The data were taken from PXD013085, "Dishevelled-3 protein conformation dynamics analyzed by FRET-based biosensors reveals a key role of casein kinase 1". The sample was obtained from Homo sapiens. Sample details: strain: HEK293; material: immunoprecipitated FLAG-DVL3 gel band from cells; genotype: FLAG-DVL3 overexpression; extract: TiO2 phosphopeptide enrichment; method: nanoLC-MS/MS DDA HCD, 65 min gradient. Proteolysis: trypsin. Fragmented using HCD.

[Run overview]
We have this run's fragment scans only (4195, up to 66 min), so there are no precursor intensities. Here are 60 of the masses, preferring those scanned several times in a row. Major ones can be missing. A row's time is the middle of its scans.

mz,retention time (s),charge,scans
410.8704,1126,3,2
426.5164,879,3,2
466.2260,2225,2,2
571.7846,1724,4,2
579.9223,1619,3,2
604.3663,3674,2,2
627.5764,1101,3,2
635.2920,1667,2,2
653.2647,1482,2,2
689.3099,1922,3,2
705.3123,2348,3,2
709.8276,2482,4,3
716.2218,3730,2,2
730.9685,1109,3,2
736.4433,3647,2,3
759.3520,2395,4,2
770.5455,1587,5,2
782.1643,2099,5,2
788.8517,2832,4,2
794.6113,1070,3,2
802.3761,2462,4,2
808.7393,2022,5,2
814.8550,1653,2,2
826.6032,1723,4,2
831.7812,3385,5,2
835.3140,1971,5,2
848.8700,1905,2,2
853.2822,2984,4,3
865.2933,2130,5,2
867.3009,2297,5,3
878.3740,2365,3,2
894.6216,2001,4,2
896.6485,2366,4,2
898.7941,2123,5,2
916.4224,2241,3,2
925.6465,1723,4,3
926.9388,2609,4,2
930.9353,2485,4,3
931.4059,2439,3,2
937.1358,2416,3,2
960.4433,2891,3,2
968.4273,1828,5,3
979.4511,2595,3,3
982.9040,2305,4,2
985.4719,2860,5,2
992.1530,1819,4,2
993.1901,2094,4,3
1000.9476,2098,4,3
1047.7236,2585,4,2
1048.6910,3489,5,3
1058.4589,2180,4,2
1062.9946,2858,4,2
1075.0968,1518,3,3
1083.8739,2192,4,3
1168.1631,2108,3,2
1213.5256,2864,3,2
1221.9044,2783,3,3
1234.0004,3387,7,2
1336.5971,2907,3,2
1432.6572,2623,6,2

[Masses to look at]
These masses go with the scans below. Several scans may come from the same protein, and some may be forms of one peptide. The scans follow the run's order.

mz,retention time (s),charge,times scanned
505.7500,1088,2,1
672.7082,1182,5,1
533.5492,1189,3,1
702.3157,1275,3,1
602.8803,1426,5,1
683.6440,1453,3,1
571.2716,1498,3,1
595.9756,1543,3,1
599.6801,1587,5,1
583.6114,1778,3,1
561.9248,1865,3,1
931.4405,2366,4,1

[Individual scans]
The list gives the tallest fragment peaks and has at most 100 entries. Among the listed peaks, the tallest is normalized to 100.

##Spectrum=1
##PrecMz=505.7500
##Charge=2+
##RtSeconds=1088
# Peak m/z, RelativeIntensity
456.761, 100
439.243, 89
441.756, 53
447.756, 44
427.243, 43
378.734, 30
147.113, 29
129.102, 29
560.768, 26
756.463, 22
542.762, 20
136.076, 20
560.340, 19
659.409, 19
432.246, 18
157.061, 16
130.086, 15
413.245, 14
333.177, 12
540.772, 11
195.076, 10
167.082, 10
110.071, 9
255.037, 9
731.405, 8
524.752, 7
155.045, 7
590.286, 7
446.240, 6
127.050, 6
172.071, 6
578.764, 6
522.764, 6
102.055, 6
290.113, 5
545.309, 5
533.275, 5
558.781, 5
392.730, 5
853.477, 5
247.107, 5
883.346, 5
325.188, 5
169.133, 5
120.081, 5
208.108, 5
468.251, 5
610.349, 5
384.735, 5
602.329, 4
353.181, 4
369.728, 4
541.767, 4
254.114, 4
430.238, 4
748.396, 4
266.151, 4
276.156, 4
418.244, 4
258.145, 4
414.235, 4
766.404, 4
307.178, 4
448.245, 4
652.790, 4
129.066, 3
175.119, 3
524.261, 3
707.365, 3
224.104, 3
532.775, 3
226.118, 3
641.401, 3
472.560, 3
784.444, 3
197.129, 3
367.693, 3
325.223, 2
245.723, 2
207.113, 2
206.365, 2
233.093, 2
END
Explained peaks:
102.055 imm E
129.102 y1-H2O+
130.086 y1-NH3+
147.113 y1+
157.061 b2-H3PO4+
254.114 b3-H3PO4+
255.037 b2+
258.145 y2-H2O+
276.156 y2+
325.223 int PVK
333.177 y3+
353.181 b4-H3PO4+
369.728 y7-H2O++
378.734 y7++
413.245 y8-H3PO4++
414.235 y4-H2O+
432.246 y4+
456.761 parent-H3PO4++
560.340 y5+
641.401 y6-H2O+
659.409 y6+
756.463 y7+
766.404 b8-H3PO4+
Call: SS(+79.97)PVKVGEK
Probability: 0.98
Competing matches: none found
From: DNA ligase 3 (LIG3, P49916)

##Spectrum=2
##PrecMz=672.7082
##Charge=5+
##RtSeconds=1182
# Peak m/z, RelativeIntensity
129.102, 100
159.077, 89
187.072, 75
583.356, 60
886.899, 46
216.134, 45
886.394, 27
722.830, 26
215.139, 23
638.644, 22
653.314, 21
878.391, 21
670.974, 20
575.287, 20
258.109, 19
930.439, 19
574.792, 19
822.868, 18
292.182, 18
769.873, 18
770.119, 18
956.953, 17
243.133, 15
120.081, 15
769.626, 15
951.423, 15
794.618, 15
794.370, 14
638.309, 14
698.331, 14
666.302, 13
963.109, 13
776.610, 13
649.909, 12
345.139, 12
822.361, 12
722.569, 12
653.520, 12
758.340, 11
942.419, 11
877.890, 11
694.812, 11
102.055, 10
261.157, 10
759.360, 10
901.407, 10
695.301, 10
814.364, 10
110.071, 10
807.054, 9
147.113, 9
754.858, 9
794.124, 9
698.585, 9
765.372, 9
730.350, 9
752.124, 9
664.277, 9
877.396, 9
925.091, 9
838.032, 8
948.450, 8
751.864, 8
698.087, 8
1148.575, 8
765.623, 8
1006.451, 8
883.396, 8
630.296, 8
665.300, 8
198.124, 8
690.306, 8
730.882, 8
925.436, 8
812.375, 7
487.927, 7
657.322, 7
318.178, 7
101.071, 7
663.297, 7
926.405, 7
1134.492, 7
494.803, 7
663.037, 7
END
Explained peaks:
102.055 imm E
110.071 imm H
120.081 imm F
129.102 y1-H2O+
147.113 y1+
159.077 a2+
187.072 b2+
258.109 b3+
261.157 y2+
292.182 y5++
345.139 b4+
574.792 y10++
583.356 y5+
657.322 b7+
670.974 y19+++
695.301 b22+++
730.882 y13++
814.364 y14++
883.396 b27+++
901.407 b20-H3PO4++
926.405 b28+++
956.953 y19-H3PO4++
963.109 y28+++
1134.492 b12+
1148.575 y10+
Call: DAASKPSGEGSFSKPGDGGS(+79.97)PSKPSDHEPPKNK
Probability: 0.70
Competing matches: DAASKPSGEGSFS(+79.97)KPGDGGSPSKPSDHEPPKNK [0.10]; DAASKPSGEGS(+79.97)FSKPGDGGSPSKPSDHEPPKNK [0.05]
Too few site-determining ions to place the modification firmly.
From: Insulin receptor substrate 4 (IRS4, O14654)

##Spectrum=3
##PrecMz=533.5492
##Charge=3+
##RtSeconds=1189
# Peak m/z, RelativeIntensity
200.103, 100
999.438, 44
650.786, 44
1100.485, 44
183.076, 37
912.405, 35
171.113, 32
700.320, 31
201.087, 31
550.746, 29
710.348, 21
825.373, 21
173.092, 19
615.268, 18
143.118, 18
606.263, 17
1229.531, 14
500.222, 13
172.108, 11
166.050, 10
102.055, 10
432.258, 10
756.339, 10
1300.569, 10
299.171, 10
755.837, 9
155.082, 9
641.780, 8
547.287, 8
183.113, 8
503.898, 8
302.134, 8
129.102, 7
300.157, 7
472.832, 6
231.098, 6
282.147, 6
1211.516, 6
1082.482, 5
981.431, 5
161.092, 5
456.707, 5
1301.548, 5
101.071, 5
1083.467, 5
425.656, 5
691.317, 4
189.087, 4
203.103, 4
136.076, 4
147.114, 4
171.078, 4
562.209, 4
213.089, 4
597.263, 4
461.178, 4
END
Explained peaks:
102.055 imm E
136.076 b3++
456.707 b10++
500.222 b11++
550.746 b12++
606.263 b13-H2O++
615.268 b13++
825.373 b9+
912.405 b10+
981.431 b11-H2O+
999.438 b11+
1082.482 b12-H2O+
1083.467 b12-NH3+
1100.485 b12+
1211.516 b13-H2O+
1229.531 b13+
Call: GRGPSPEGSSSTESS(+79.97)P
Probability: 0.50
Competing matches: GRGPSPEGSSSTES(+79.97)SP [0.25]
Too few site-determining ions to place the modification firmly.
From: Serine/arginine repetitive matrix protein 2 (SRRM2, Q9UQ35), if the peptide is right

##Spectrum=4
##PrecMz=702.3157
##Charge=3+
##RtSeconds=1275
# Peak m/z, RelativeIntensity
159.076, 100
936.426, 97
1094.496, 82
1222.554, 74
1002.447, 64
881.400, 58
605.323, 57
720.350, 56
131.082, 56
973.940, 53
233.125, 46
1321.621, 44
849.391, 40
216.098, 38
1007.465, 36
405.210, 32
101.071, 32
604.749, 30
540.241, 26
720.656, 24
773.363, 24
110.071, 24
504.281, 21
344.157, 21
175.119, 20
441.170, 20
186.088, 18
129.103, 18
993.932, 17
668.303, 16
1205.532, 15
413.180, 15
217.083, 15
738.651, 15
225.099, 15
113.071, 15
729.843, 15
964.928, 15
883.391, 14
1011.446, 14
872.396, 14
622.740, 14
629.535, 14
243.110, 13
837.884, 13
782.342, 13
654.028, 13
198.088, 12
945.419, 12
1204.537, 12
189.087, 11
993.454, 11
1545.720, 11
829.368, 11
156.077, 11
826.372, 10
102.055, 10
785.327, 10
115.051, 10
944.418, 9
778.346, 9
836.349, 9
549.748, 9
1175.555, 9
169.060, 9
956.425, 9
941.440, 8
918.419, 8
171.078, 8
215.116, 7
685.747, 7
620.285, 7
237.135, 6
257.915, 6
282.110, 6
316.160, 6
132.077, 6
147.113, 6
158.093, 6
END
Explained peaks:
101.071 imm Q
102.055 imm E
110.071 imm H
115.051 int GG
131.082 a2+
158.093 y1-NH3+
159.076 b2+
175.119 y1+
186.088 int GQ
189.087 int SE-CO
198.088 b3-H2O+
216.098 b3+
217.083 int SE
225.099 int SH
237.135 int HV
243.110 int GGQ
316.160 a4+
344.157 b4+
405.210 y3+
413.180 b5-H2O+
441.170 int SESH
504.281 y4+
549.748 b11++
605.323 y5+
720.350 y6+
729.843 y13++
773.363 y14++
829.368 y15-NH3++
837.884 y15++
849.391 y7+
872.396 y16-H2O++
881.400 y16++
883.391 b9+
918.419 y8-H2O+
936.426 y8+
945.419 y17++
964.928 y18-H2O++
973.940 y18++
993.932 y19-NH3++
1002.447 y19++
1007.465 y9+
1011.446 b10+
1094.496 y10+
1204.537 y11-H2O+
1205.532 y11-NH3+
1222.554 y11+
1321.621 y12+
1545.720 y14+
Call: TGGQSESHVQSASEDTVTER
Probability: 0.99
Competing matches: none found
From: tRNA (guanine(27)-N(2))-dimethyltransferase (TRMT1L, Q7Z2T5)

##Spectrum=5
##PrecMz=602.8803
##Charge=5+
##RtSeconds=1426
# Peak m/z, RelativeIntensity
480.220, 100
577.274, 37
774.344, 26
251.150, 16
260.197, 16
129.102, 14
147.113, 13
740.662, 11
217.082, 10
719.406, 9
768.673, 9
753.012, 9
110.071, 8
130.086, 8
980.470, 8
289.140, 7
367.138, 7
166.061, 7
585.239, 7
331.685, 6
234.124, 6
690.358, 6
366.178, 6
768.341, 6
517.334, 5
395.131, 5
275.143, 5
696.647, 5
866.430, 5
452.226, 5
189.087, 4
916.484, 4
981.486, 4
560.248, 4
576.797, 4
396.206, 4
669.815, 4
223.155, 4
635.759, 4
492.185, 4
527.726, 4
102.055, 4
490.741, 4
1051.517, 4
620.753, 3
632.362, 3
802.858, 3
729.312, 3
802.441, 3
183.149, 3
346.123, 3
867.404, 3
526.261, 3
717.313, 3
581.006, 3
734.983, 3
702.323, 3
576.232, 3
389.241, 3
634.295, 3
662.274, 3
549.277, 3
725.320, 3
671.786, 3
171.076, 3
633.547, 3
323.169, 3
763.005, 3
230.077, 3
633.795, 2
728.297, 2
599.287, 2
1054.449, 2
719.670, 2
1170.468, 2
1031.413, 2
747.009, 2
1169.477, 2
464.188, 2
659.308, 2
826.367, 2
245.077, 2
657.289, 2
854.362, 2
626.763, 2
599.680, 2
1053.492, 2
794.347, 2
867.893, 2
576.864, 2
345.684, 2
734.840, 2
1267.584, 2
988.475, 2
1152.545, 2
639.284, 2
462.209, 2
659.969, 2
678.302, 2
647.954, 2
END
Explained peaks:
102.055 imm E
110.071 imm H
129.102 y1-H2O+
130.086 y1-NH3+
147.113 y1+
189.087 int TD-CO
217.082 int TD
223.155 a2+
230.077 int DN
245.077 int DE
251.150 b2+
260.197 y2+
289.140 b5++
345.684 b6++
346.123 int TDE
366.178 b3+
367.138 int HDN
389.241 y3+
396.206 b7++
452.226 a4+
462.209 b4-H2O+
464.188 int HDNP
480.220 b4+
490.741 y8++
517.334 y4+
526.261 y9++
549.277 a5+
560.248 b5-NH3+
577.274 b5+
632.362 y5+
634.295 y11++
659.308 y17+++
669.815 y12++
690.358 b6+
702.323 y18+++
740.662 y19+++
774.344 y20+++
794.347 y14-NH3++
802.858 y14++
866.430 y7+
980.470 y8+
1051.517 y9+
1267.584 y11+
Call: LHDNPLTDENKEHEADTANM(+15.99)SDKELK
Probability: 0.99
Competing matches: none found
From: N-alpha-acetyltransferase 15, NatA auxiliary subunit (NAA15, Q9BXJ9)

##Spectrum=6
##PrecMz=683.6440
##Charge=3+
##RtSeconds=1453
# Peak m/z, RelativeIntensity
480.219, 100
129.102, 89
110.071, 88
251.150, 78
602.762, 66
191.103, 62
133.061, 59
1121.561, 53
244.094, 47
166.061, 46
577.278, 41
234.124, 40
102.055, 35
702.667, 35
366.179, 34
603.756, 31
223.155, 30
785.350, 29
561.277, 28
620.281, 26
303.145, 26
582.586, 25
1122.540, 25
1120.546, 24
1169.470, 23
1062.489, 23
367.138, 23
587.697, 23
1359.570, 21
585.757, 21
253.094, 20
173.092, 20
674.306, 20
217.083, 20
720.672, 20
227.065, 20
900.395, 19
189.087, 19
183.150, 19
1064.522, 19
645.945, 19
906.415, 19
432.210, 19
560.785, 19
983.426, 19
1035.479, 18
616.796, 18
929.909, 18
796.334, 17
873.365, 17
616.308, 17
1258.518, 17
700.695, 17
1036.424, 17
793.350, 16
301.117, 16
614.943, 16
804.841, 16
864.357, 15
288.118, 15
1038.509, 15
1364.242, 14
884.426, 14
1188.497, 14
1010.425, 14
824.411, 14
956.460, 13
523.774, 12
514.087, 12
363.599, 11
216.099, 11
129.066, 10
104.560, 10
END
Relative to scan 5, this peptide measures about 961.45 Da lighter. The peaks in common include scan 5's b2+, b3+, b4+ and b5+.
Explained peaks:
102.055 imm E
110.071 imm H
173.092 y2-H2O+
191.103 y2+
223.155 a2+
251.150 b2+
288.118 y3-H2O+
366.179 b3+
367.138 int HDN
480.219 b4+
577.278 b5+
645.945 y17+++
785.350 y14++
900.395 y8+
906.415 b8+
929.909 b16++
1035.479 b9+
1258.518 y11+
1359.570 y12+
Call: LHDNPLTDENKEHEADTA
Probability: 0.99
Competing matches: none found
From: N-alpha-acetyltransferase 15, NatA auxiliary subunit (NAA15, Q9BXJ9)

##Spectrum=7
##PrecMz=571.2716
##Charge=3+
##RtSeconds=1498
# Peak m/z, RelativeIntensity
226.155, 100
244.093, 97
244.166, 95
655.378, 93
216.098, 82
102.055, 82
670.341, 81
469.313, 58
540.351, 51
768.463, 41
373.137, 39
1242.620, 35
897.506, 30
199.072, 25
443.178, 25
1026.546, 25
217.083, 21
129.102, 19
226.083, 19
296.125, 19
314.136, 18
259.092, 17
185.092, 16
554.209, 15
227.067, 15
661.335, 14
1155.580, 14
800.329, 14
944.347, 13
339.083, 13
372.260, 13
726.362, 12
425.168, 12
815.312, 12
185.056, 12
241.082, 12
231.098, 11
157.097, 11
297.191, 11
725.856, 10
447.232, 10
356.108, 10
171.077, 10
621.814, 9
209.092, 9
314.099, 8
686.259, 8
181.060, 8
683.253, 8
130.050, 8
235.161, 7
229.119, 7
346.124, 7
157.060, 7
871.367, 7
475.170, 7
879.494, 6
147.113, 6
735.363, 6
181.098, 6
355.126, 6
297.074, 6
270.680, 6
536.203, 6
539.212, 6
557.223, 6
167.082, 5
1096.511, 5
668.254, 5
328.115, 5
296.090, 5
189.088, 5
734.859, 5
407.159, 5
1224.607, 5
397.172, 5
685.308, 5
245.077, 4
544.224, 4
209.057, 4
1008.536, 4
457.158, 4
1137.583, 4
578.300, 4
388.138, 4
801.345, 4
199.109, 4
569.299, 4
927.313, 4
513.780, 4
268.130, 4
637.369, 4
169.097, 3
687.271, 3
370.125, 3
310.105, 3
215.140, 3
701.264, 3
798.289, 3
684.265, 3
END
Explained peaks:
102.055 imm E
129.102 y1-H2O+
147.113 y1+
157.097 int PS-CO
167.082 int PS-H2O
169.097 int AP
185.092 int PS
189.088 int SE-CO
199.072 int SE-H2O
216.098 a2+
217.083 int SE
226.083 b2-H2O+
226.155 y2-H2O+
227.067 b2-NH3+
229.119 int ID
231.098 int EE-CO
235.161 y4++
241.082 int EE-H2O
244.093 b2+
244.166 y2+
259.092 int EE
270.680 y5++
296.125 int EPS-H2O
297.191 int APK
314.136 int EPS
328.115 int SEE-H2O
346.124 int SEE
355.126 b3-H2O+
356.108 b3-NH3+
370.125 int EEE-H2O
372.260 y3+
373.137 b3+
388.138 int EEE
443.178 int EEPS
447.232 y12+++
469.313 y4+
475.170 int SEEE
513.780 y9++
539.212 b5-H2O+
540.351 y5+
557.223 b5+
569.299 y10-H2O++
578.300 y10++
621.814 y11++
637.369 y6-H2O+
655.378 y6+
661.335 y12-H2O++
668.254 b6-H2O+
670.341 y12++
685.308 int PSEEEI
686.259 b6+
725.856 y13-H2O++
726.362 y13-H2O++ isotope
734.859 y13++
735.363 y13++ isotope
768.463 y7+
798.289 b7-NH3+
815.312 b7+
879.494 y8-H2O+
897.506 y8+
927.313 b8-NH3+
944.347 b8+
1008.536 y9-H2O+
1026.546 y9+
1137.583 y10-H2O+
1155.580 y10+
1224.607 y11-H2O+
1242.620 y11+
Call: NEEPSEEEIDAPKPK
Probability: 0.99
Competing matches: none found
From: Nucleolar RNA helicase 2 (DDX21, Q9NR30)

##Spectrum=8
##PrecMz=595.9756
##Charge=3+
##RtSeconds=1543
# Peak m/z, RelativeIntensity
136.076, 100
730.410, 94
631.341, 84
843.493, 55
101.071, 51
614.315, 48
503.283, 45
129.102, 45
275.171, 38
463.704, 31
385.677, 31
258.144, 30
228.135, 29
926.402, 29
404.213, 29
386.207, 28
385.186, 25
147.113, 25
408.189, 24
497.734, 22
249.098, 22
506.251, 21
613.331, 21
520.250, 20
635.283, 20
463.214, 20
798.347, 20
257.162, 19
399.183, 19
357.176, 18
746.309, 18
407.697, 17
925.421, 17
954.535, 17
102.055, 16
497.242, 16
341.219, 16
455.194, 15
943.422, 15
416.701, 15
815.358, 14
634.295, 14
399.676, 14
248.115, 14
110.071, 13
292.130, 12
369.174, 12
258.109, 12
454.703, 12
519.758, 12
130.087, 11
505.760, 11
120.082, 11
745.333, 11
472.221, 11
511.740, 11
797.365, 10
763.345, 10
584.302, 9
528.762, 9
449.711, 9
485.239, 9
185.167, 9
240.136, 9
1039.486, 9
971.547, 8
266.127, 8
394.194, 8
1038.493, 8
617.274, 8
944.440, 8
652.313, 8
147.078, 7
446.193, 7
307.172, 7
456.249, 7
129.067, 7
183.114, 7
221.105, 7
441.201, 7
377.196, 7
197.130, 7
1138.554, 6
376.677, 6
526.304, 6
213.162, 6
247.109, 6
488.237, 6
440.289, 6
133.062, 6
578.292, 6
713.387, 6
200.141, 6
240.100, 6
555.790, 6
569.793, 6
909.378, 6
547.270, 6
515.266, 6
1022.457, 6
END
Explained peaks:
101.071 a1+
102.055 imm E
110.071 imm H
129.102 y1-H2O+
130.087 y1-NH3+
136.076 imm Y
147.113 y1+
185.167 int LV-CO
200.141 int VQ-CO
213.162 int LV
228.135 int VQ
240.100 int EQ-H2O
248.115 b2-H2O+
249.098 b2-NH3+
257.162 y2-H2O+
258.109 int EQ
258.144 y2-NH3+
266.127 b2+
275.171 y2+
292.130 int YQ
307.172 y5-H2O++
341.219 int QLV
357.176 int QVE
377.196 b3-NH3+
386.207 y3-H2O+
399.183 b6-H2O++
399.676 b6-NH3++
404.213 y3+
408.189 b6++
440.289 int LVQV
463.214 b7-H2O++
463.704 b7-NH3++
472.221 b7++
503.283 y4+
519.758 b8-H2O++
520.250 b8-NH3++
528.762 b8++
578.292 b9++
613.331 y5-H2O+
614.315 y5-NH3+
631.341 y5+
634.295 b5-H2O+
635.283 b5-NH3+
652.313 b5+
713.387 y6-NH3+
730.410 y6+
797.365 b6-H2O+
798.347 b6-NH3+
815.358 b6+
843.493 y7+
925.421 b7-H2O+
926.402 b7-NH3+
943.422 b7+
954.535 y8-NH3+
971.547 y8+
1038.493 b8-H2O+
1039.486 b8-NH3+
1138.554 b9-NH3+
Call: QHKEEYQLVQVEQK
Probability: 0.99
Competing matches: none found
From: Nucleolar RNA helicase 2 (DDX21, Q9NR30)

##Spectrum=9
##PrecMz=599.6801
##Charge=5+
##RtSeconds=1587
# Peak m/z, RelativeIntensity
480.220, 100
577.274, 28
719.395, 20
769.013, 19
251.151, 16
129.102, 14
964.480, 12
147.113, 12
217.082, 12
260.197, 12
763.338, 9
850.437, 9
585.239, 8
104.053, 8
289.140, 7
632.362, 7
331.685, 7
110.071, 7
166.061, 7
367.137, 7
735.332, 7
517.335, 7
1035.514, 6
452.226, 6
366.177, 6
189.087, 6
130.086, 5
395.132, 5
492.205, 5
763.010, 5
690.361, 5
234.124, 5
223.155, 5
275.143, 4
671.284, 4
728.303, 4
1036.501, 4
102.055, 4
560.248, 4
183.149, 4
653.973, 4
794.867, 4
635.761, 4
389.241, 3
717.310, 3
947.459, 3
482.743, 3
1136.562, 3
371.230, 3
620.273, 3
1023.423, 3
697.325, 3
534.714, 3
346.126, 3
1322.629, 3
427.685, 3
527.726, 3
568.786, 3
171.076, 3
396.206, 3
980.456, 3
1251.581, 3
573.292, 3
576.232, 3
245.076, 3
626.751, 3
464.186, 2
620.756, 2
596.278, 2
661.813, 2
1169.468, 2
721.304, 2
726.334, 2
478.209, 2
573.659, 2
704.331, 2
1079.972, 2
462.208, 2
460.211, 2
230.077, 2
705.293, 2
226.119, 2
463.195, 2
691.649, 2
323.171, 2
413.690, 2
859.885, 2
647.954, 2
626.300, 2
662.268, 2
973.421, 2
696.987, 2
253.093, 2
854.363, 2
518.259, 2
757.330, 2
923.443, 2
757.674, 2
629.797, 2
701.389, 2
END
Against scan 5, the neutral mass is about 16.00 Da lighter. Shared peaks include scan 5's b5++, b6+, b7++, y1+, y2+, y3+, y4+ and y5+. Moved by the same mass, divided by the ion's charge: that scan's y7+ to 850.437, y8+ to 964.480, y8++ to 482.743, y9+ to 1035.514, y9++ to 518.259.
Explained peaks:
102.055 imm E
104.053 imm M
110.071 imm H
129.102 y1-H2O+
130.086 y1-NH3+
147.113 y1+
189.087 int TD-CO
217.082 int TD
223.155 a2+
230.077 int DN
245.076 int DE
251.151 b2+
253.093 int HD
260.197 y2+
289.140 b5++
346.126 int TDE
366.177 b3+
367.137 int HDN
371.230 y3-H2O+
389.241 y3+
396.206 b7++
452.226 a4+
462.208 b4-H2O+
463.195 b4-NH3+
464.186 int HDNP
480.220 b4+
482.743 y8++
517.335 y4+
518.259 y9++
560.248 b5-NH3+
568.786 y10++
577.274 b5+
596.278 parent-NH3^5
620.273 b16+++
626.300 y11++
632.362 y5+
661.813 y12++
690.361 b6+
696.987 y18+++
697.325 y18+++ isotope
701.389 y6-H2O+
719.395 y6+
726.334 y13++
735.332 y19+++
769.013 y20+++
794.867 y14++
850.437 y7+
923.443 y16++
947.459 y8-NH3+
964.480 y8+
1035.514 y9+
1136.562 y10+
1251.581 y11+
1322.629 y12+
Call: LHDNPLTDENKEHEADTANMSDKELK
Probability: 0.99
Competing matches: none found
From: N-alpha-acetyltransferase 15, NatA auxiliary subunit (NAA15, Q9BXJ9)

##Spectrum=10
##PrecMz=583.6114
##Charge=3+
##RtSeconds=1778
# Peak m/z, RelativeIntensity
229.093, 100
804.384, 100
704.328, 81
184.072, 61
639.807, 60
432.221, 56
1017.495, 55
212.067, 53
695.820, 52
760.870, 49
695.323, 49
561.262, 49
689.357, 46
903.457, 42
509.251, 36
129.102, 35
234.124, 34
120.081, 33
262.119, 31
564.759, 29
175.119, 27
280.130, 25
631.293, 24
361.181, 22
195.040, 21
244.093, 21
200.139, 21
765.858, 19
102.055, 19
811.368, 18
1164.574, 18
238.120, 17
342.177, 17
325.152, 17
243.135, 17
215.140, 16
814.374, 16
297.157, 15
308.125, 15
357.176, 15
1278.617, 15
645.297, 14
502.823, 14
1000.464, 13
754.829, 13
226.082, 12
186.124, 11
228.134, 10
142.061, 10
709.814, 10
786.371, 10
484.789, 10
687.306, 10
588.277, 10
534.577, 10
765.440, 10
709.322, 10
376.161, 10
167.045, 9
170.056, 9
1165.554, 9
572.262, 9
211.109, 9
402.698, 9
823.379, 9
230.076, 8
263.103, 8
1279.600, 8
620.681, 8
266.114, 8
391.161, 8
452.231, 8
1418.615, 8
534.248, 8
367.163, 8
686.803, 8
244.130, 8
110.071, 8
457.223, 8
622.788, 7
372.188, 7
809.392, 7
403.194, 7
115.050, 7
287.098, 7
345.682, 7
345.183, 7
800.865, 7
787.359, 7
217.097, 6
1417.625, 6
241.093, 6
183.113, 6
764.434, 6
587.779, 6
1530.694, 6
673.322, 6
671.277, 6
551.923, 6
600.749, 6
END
Explained peaks:
102.055 imm E
120.081 imm F
175.119 y1+
200.139 int NL-CO
212.067 b2-NH3+
215.140 int LE-CO
226.082 int EN-H2O
228.134 int NL
229.093 b2+
234.124 int NF-CO
243.135 int LE
244.093 int EN
244.130 int DK
262.119 int NF
325.152 b3-NH3+
342.177 b3+
345.183 y6++
357.176 int NLE
361.181 y3+
376.161 int NFN
391.161 int ENF
402.698 y7++
432.221 y4+
452.231 y8++
509.251 y9++
561.262 y5+
631.293 y11-NH3++
639.807 y11++
689.357 y6+
695.323 y12-H2O++
695.820 y12-NH3++
704.328 y12++
760.870 y13++
786.371 y7-H2O+
787.359 y7-NH3+
804.384 y7+
903.457 y8+
1000.464 y9-NH3+
1017.495 y9+
1164.574 y10+
1278.617 y11+
Call: NNLENFNVDKEAGER
Probability: 0.99
Competing matches: none found
From: Glycogen [starch] synthase, muscle (GYS1, P13807)

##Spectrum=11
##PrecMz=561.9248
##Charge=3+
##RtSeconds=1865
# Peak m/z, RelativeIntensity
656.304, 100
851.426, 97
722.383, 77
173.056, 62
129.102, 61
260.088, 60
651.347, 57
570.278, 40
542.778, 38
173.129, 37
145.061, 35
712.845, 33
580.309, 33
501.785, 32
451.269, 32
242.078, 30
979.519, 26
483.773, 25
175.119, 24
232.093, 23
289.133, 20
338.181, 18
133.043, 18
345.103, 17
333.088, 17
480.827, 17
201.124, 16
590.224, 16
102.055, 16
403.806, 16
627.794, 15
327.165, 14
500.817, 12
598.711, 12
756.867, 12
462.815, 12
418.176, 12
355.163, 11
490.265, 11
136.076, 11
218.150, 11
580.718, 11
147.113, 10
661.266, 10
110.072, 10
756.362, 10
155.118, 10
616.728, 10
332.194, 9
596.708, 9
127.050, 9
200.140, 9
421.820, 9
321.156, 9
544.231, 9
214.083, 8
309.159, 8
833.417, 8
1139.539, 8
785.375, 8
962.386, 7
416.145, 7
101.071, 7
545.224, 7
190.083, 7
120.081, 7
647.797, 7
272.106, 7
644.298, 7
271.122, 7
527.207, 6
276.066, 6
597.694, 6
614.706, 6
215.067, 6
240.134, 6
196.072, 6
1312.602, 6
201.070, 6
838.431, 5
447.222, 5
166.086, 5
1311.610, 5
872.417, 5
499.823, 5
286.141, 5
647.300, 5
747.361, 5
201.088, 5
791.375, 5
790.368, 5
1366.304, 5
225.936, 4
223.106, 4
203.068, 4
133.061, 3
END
Explained peaks:
102.055 imm E
133.043 imm C(cam)
136.076 imm Y
145.061 a2+
173.056 b2+
173.129 int SL-CO
175.119 y1+
201.088 int EA
201.124 int SL
232.093 a3+
242.078 b3-H2O+
260.088 b3+
276.066 int DC(+57.02)
286.141 int LGD
289.133 int C(+57.02)K
321.156 y2-NH3+
333.088 int GDC(+57.02)
338.181 y2+
355.163 b4-H2O+
418.176 int C(+57.02)KE
451.269 y3+
490.265 y8++
527.207 b6-H2O+
545.224 b6+
570.278 y9++
580.309 y4+
627.794 y10++
647.300 y11-H2O++
647.797 y11-NH3++
651.347 y5+
656.304 y11++
712.845 y12++
722.383 y6+
747.361 y13-H2O++
756.362 y13++
756.867 y13++ isotope
833.417 y7-H2O+
851.426 y7+
962.386 b9+
979.519 y8+
1139.539 y9+
1311.610 y11+
Call: DGSLGDC(+57.02)KEAAEIYR
Probability: 0.99
Competing matches: none found
From: N-alpha-acetyltransferase 15, NatA auxiliary subunit (NAA15, Q9BXJ9)

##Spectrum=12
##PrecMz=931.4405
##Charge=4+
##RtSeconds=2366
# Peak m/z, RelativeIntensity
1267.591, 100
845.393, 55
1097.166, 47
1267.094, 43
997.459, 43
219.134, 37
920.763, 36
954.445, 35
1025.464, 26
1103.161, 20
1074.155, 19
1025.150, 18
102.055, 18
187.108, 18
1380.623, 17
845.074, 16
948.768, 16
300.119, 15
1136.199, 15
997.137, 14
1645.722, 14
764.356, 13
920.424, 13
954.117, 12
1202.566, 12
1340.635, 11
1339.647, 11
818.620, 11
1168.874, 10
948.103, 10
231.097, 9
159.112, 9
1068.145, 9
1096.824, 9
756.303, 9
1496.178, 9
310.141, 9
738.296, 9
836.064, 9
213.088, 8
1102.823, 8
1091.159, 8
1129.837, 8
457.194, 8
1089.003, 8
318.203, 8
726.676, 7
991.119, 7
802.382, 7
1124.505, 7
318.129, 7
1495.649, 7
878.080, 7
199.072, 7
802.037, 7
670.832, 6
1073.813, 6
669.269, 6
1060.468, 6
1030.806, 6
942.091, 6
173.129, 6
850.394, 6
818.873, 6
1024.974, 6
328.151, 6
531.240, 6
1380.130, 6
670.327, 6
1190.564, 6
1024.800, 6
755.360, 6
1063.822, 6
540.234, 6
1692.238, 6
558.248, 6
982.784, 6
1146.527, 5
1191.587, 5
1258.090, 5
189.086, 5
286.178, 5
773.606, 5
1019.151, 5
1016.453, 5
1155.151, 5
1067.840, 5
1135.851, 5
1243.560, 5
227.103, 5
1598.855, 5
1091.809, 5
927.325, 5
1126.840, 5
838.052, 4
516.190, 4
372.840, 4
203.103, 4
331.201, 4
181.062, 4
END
Explained peaks:
102.055 imm E
189.086 b2+
219.134 y2+
286.178 int SVV
300.119 int TES-H2O
310.141 int PET-H2O
318.129 int TES
318.203 y3+
328.151 int PET
457.194 int EPET
531.240 b6+
670.327 b13++
670.832 b13++ isotope
764.356 b22+++
802.037 b23+++
845.074 b24+++
920.424 b26+++
920.763 b26+++ isotope
954.117 b27+++
954.445 b27+++ isotope
997.137 b28+++
1030.806 b29+++
1073.813 b30+++
1074.155 b30+++ isotope
1089.003 b21++
1102.823 b31+++
1103.161 b31+++ isotope
1135.851 b32+++
1168.874 b33+++
1190.564 y11+
1202.566 b12+
1258.090 b24-H2O++
1267.094 b24++
1267.591 b24++ isotope
1339.647 b13+
1380.130 b26++
1380.623 b26++ isotope
Call: TSGIGDSRPPSFHPNVSSSHENLEPETETESVVSL
Probability: 0.90
Competing matches: none found
From: Segment polarity protein dishevelled homolog DVL-2 (DVL2, O14641)

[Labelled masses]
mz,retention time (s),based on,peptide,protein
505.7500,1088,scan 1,SS(+79.97)PVKVGEK,LIG3
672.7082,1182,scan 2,DAASKPSGEGSFSKPGDGGS(+79.97)PSKPSDHEPPKNK (site uncertain),IRS4
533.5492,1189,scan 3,GRGPSPEGSSSTESS(+79.97)P (uncertain),"SRRM2, if the peptide is right"
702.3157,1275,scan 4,TGGQSESHVQSASEDTVTER,TRMT1L
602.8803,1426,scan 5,LHDNPLTDENKEHEADTANM(+15.99)SDKELK,NAA15
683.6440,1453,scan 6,LHDNPLTDENKEHEADTA,NAA15
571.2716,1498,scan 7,NEEPSEEEIDAPKPK,DDX21
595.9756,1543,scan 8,QHKEEYQLVQVEQK,DDX21
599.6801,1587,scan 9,LHDNPLTDENKEHEADTANMSDKELK,NAA15
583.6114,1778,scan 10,NNLENFNVDKEAGER,GYS1
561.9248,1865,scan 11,DGSLGDC(+57.02)KEAAEIYR,NAA15
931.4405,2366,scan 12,TSGIGDSRPPSFHPNVSSSHENLEPETETESVVSL,DVL2

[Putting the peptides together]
- Scans 5, 6, 9 and 11: 3 peptides of N-alpha-acetyltransferase 15, NatA auxiliary subunit (NAA15, Q9BXJ9). These scans cover residues 568-593 and 811-825 of its 866 residues.
- Scans 7 and 8: 2 peptides of Nucleolar RNA helicase 2 (DDX21, Q9NR30). These scans cover residues 117-131 and 542-555 of its 783 residues.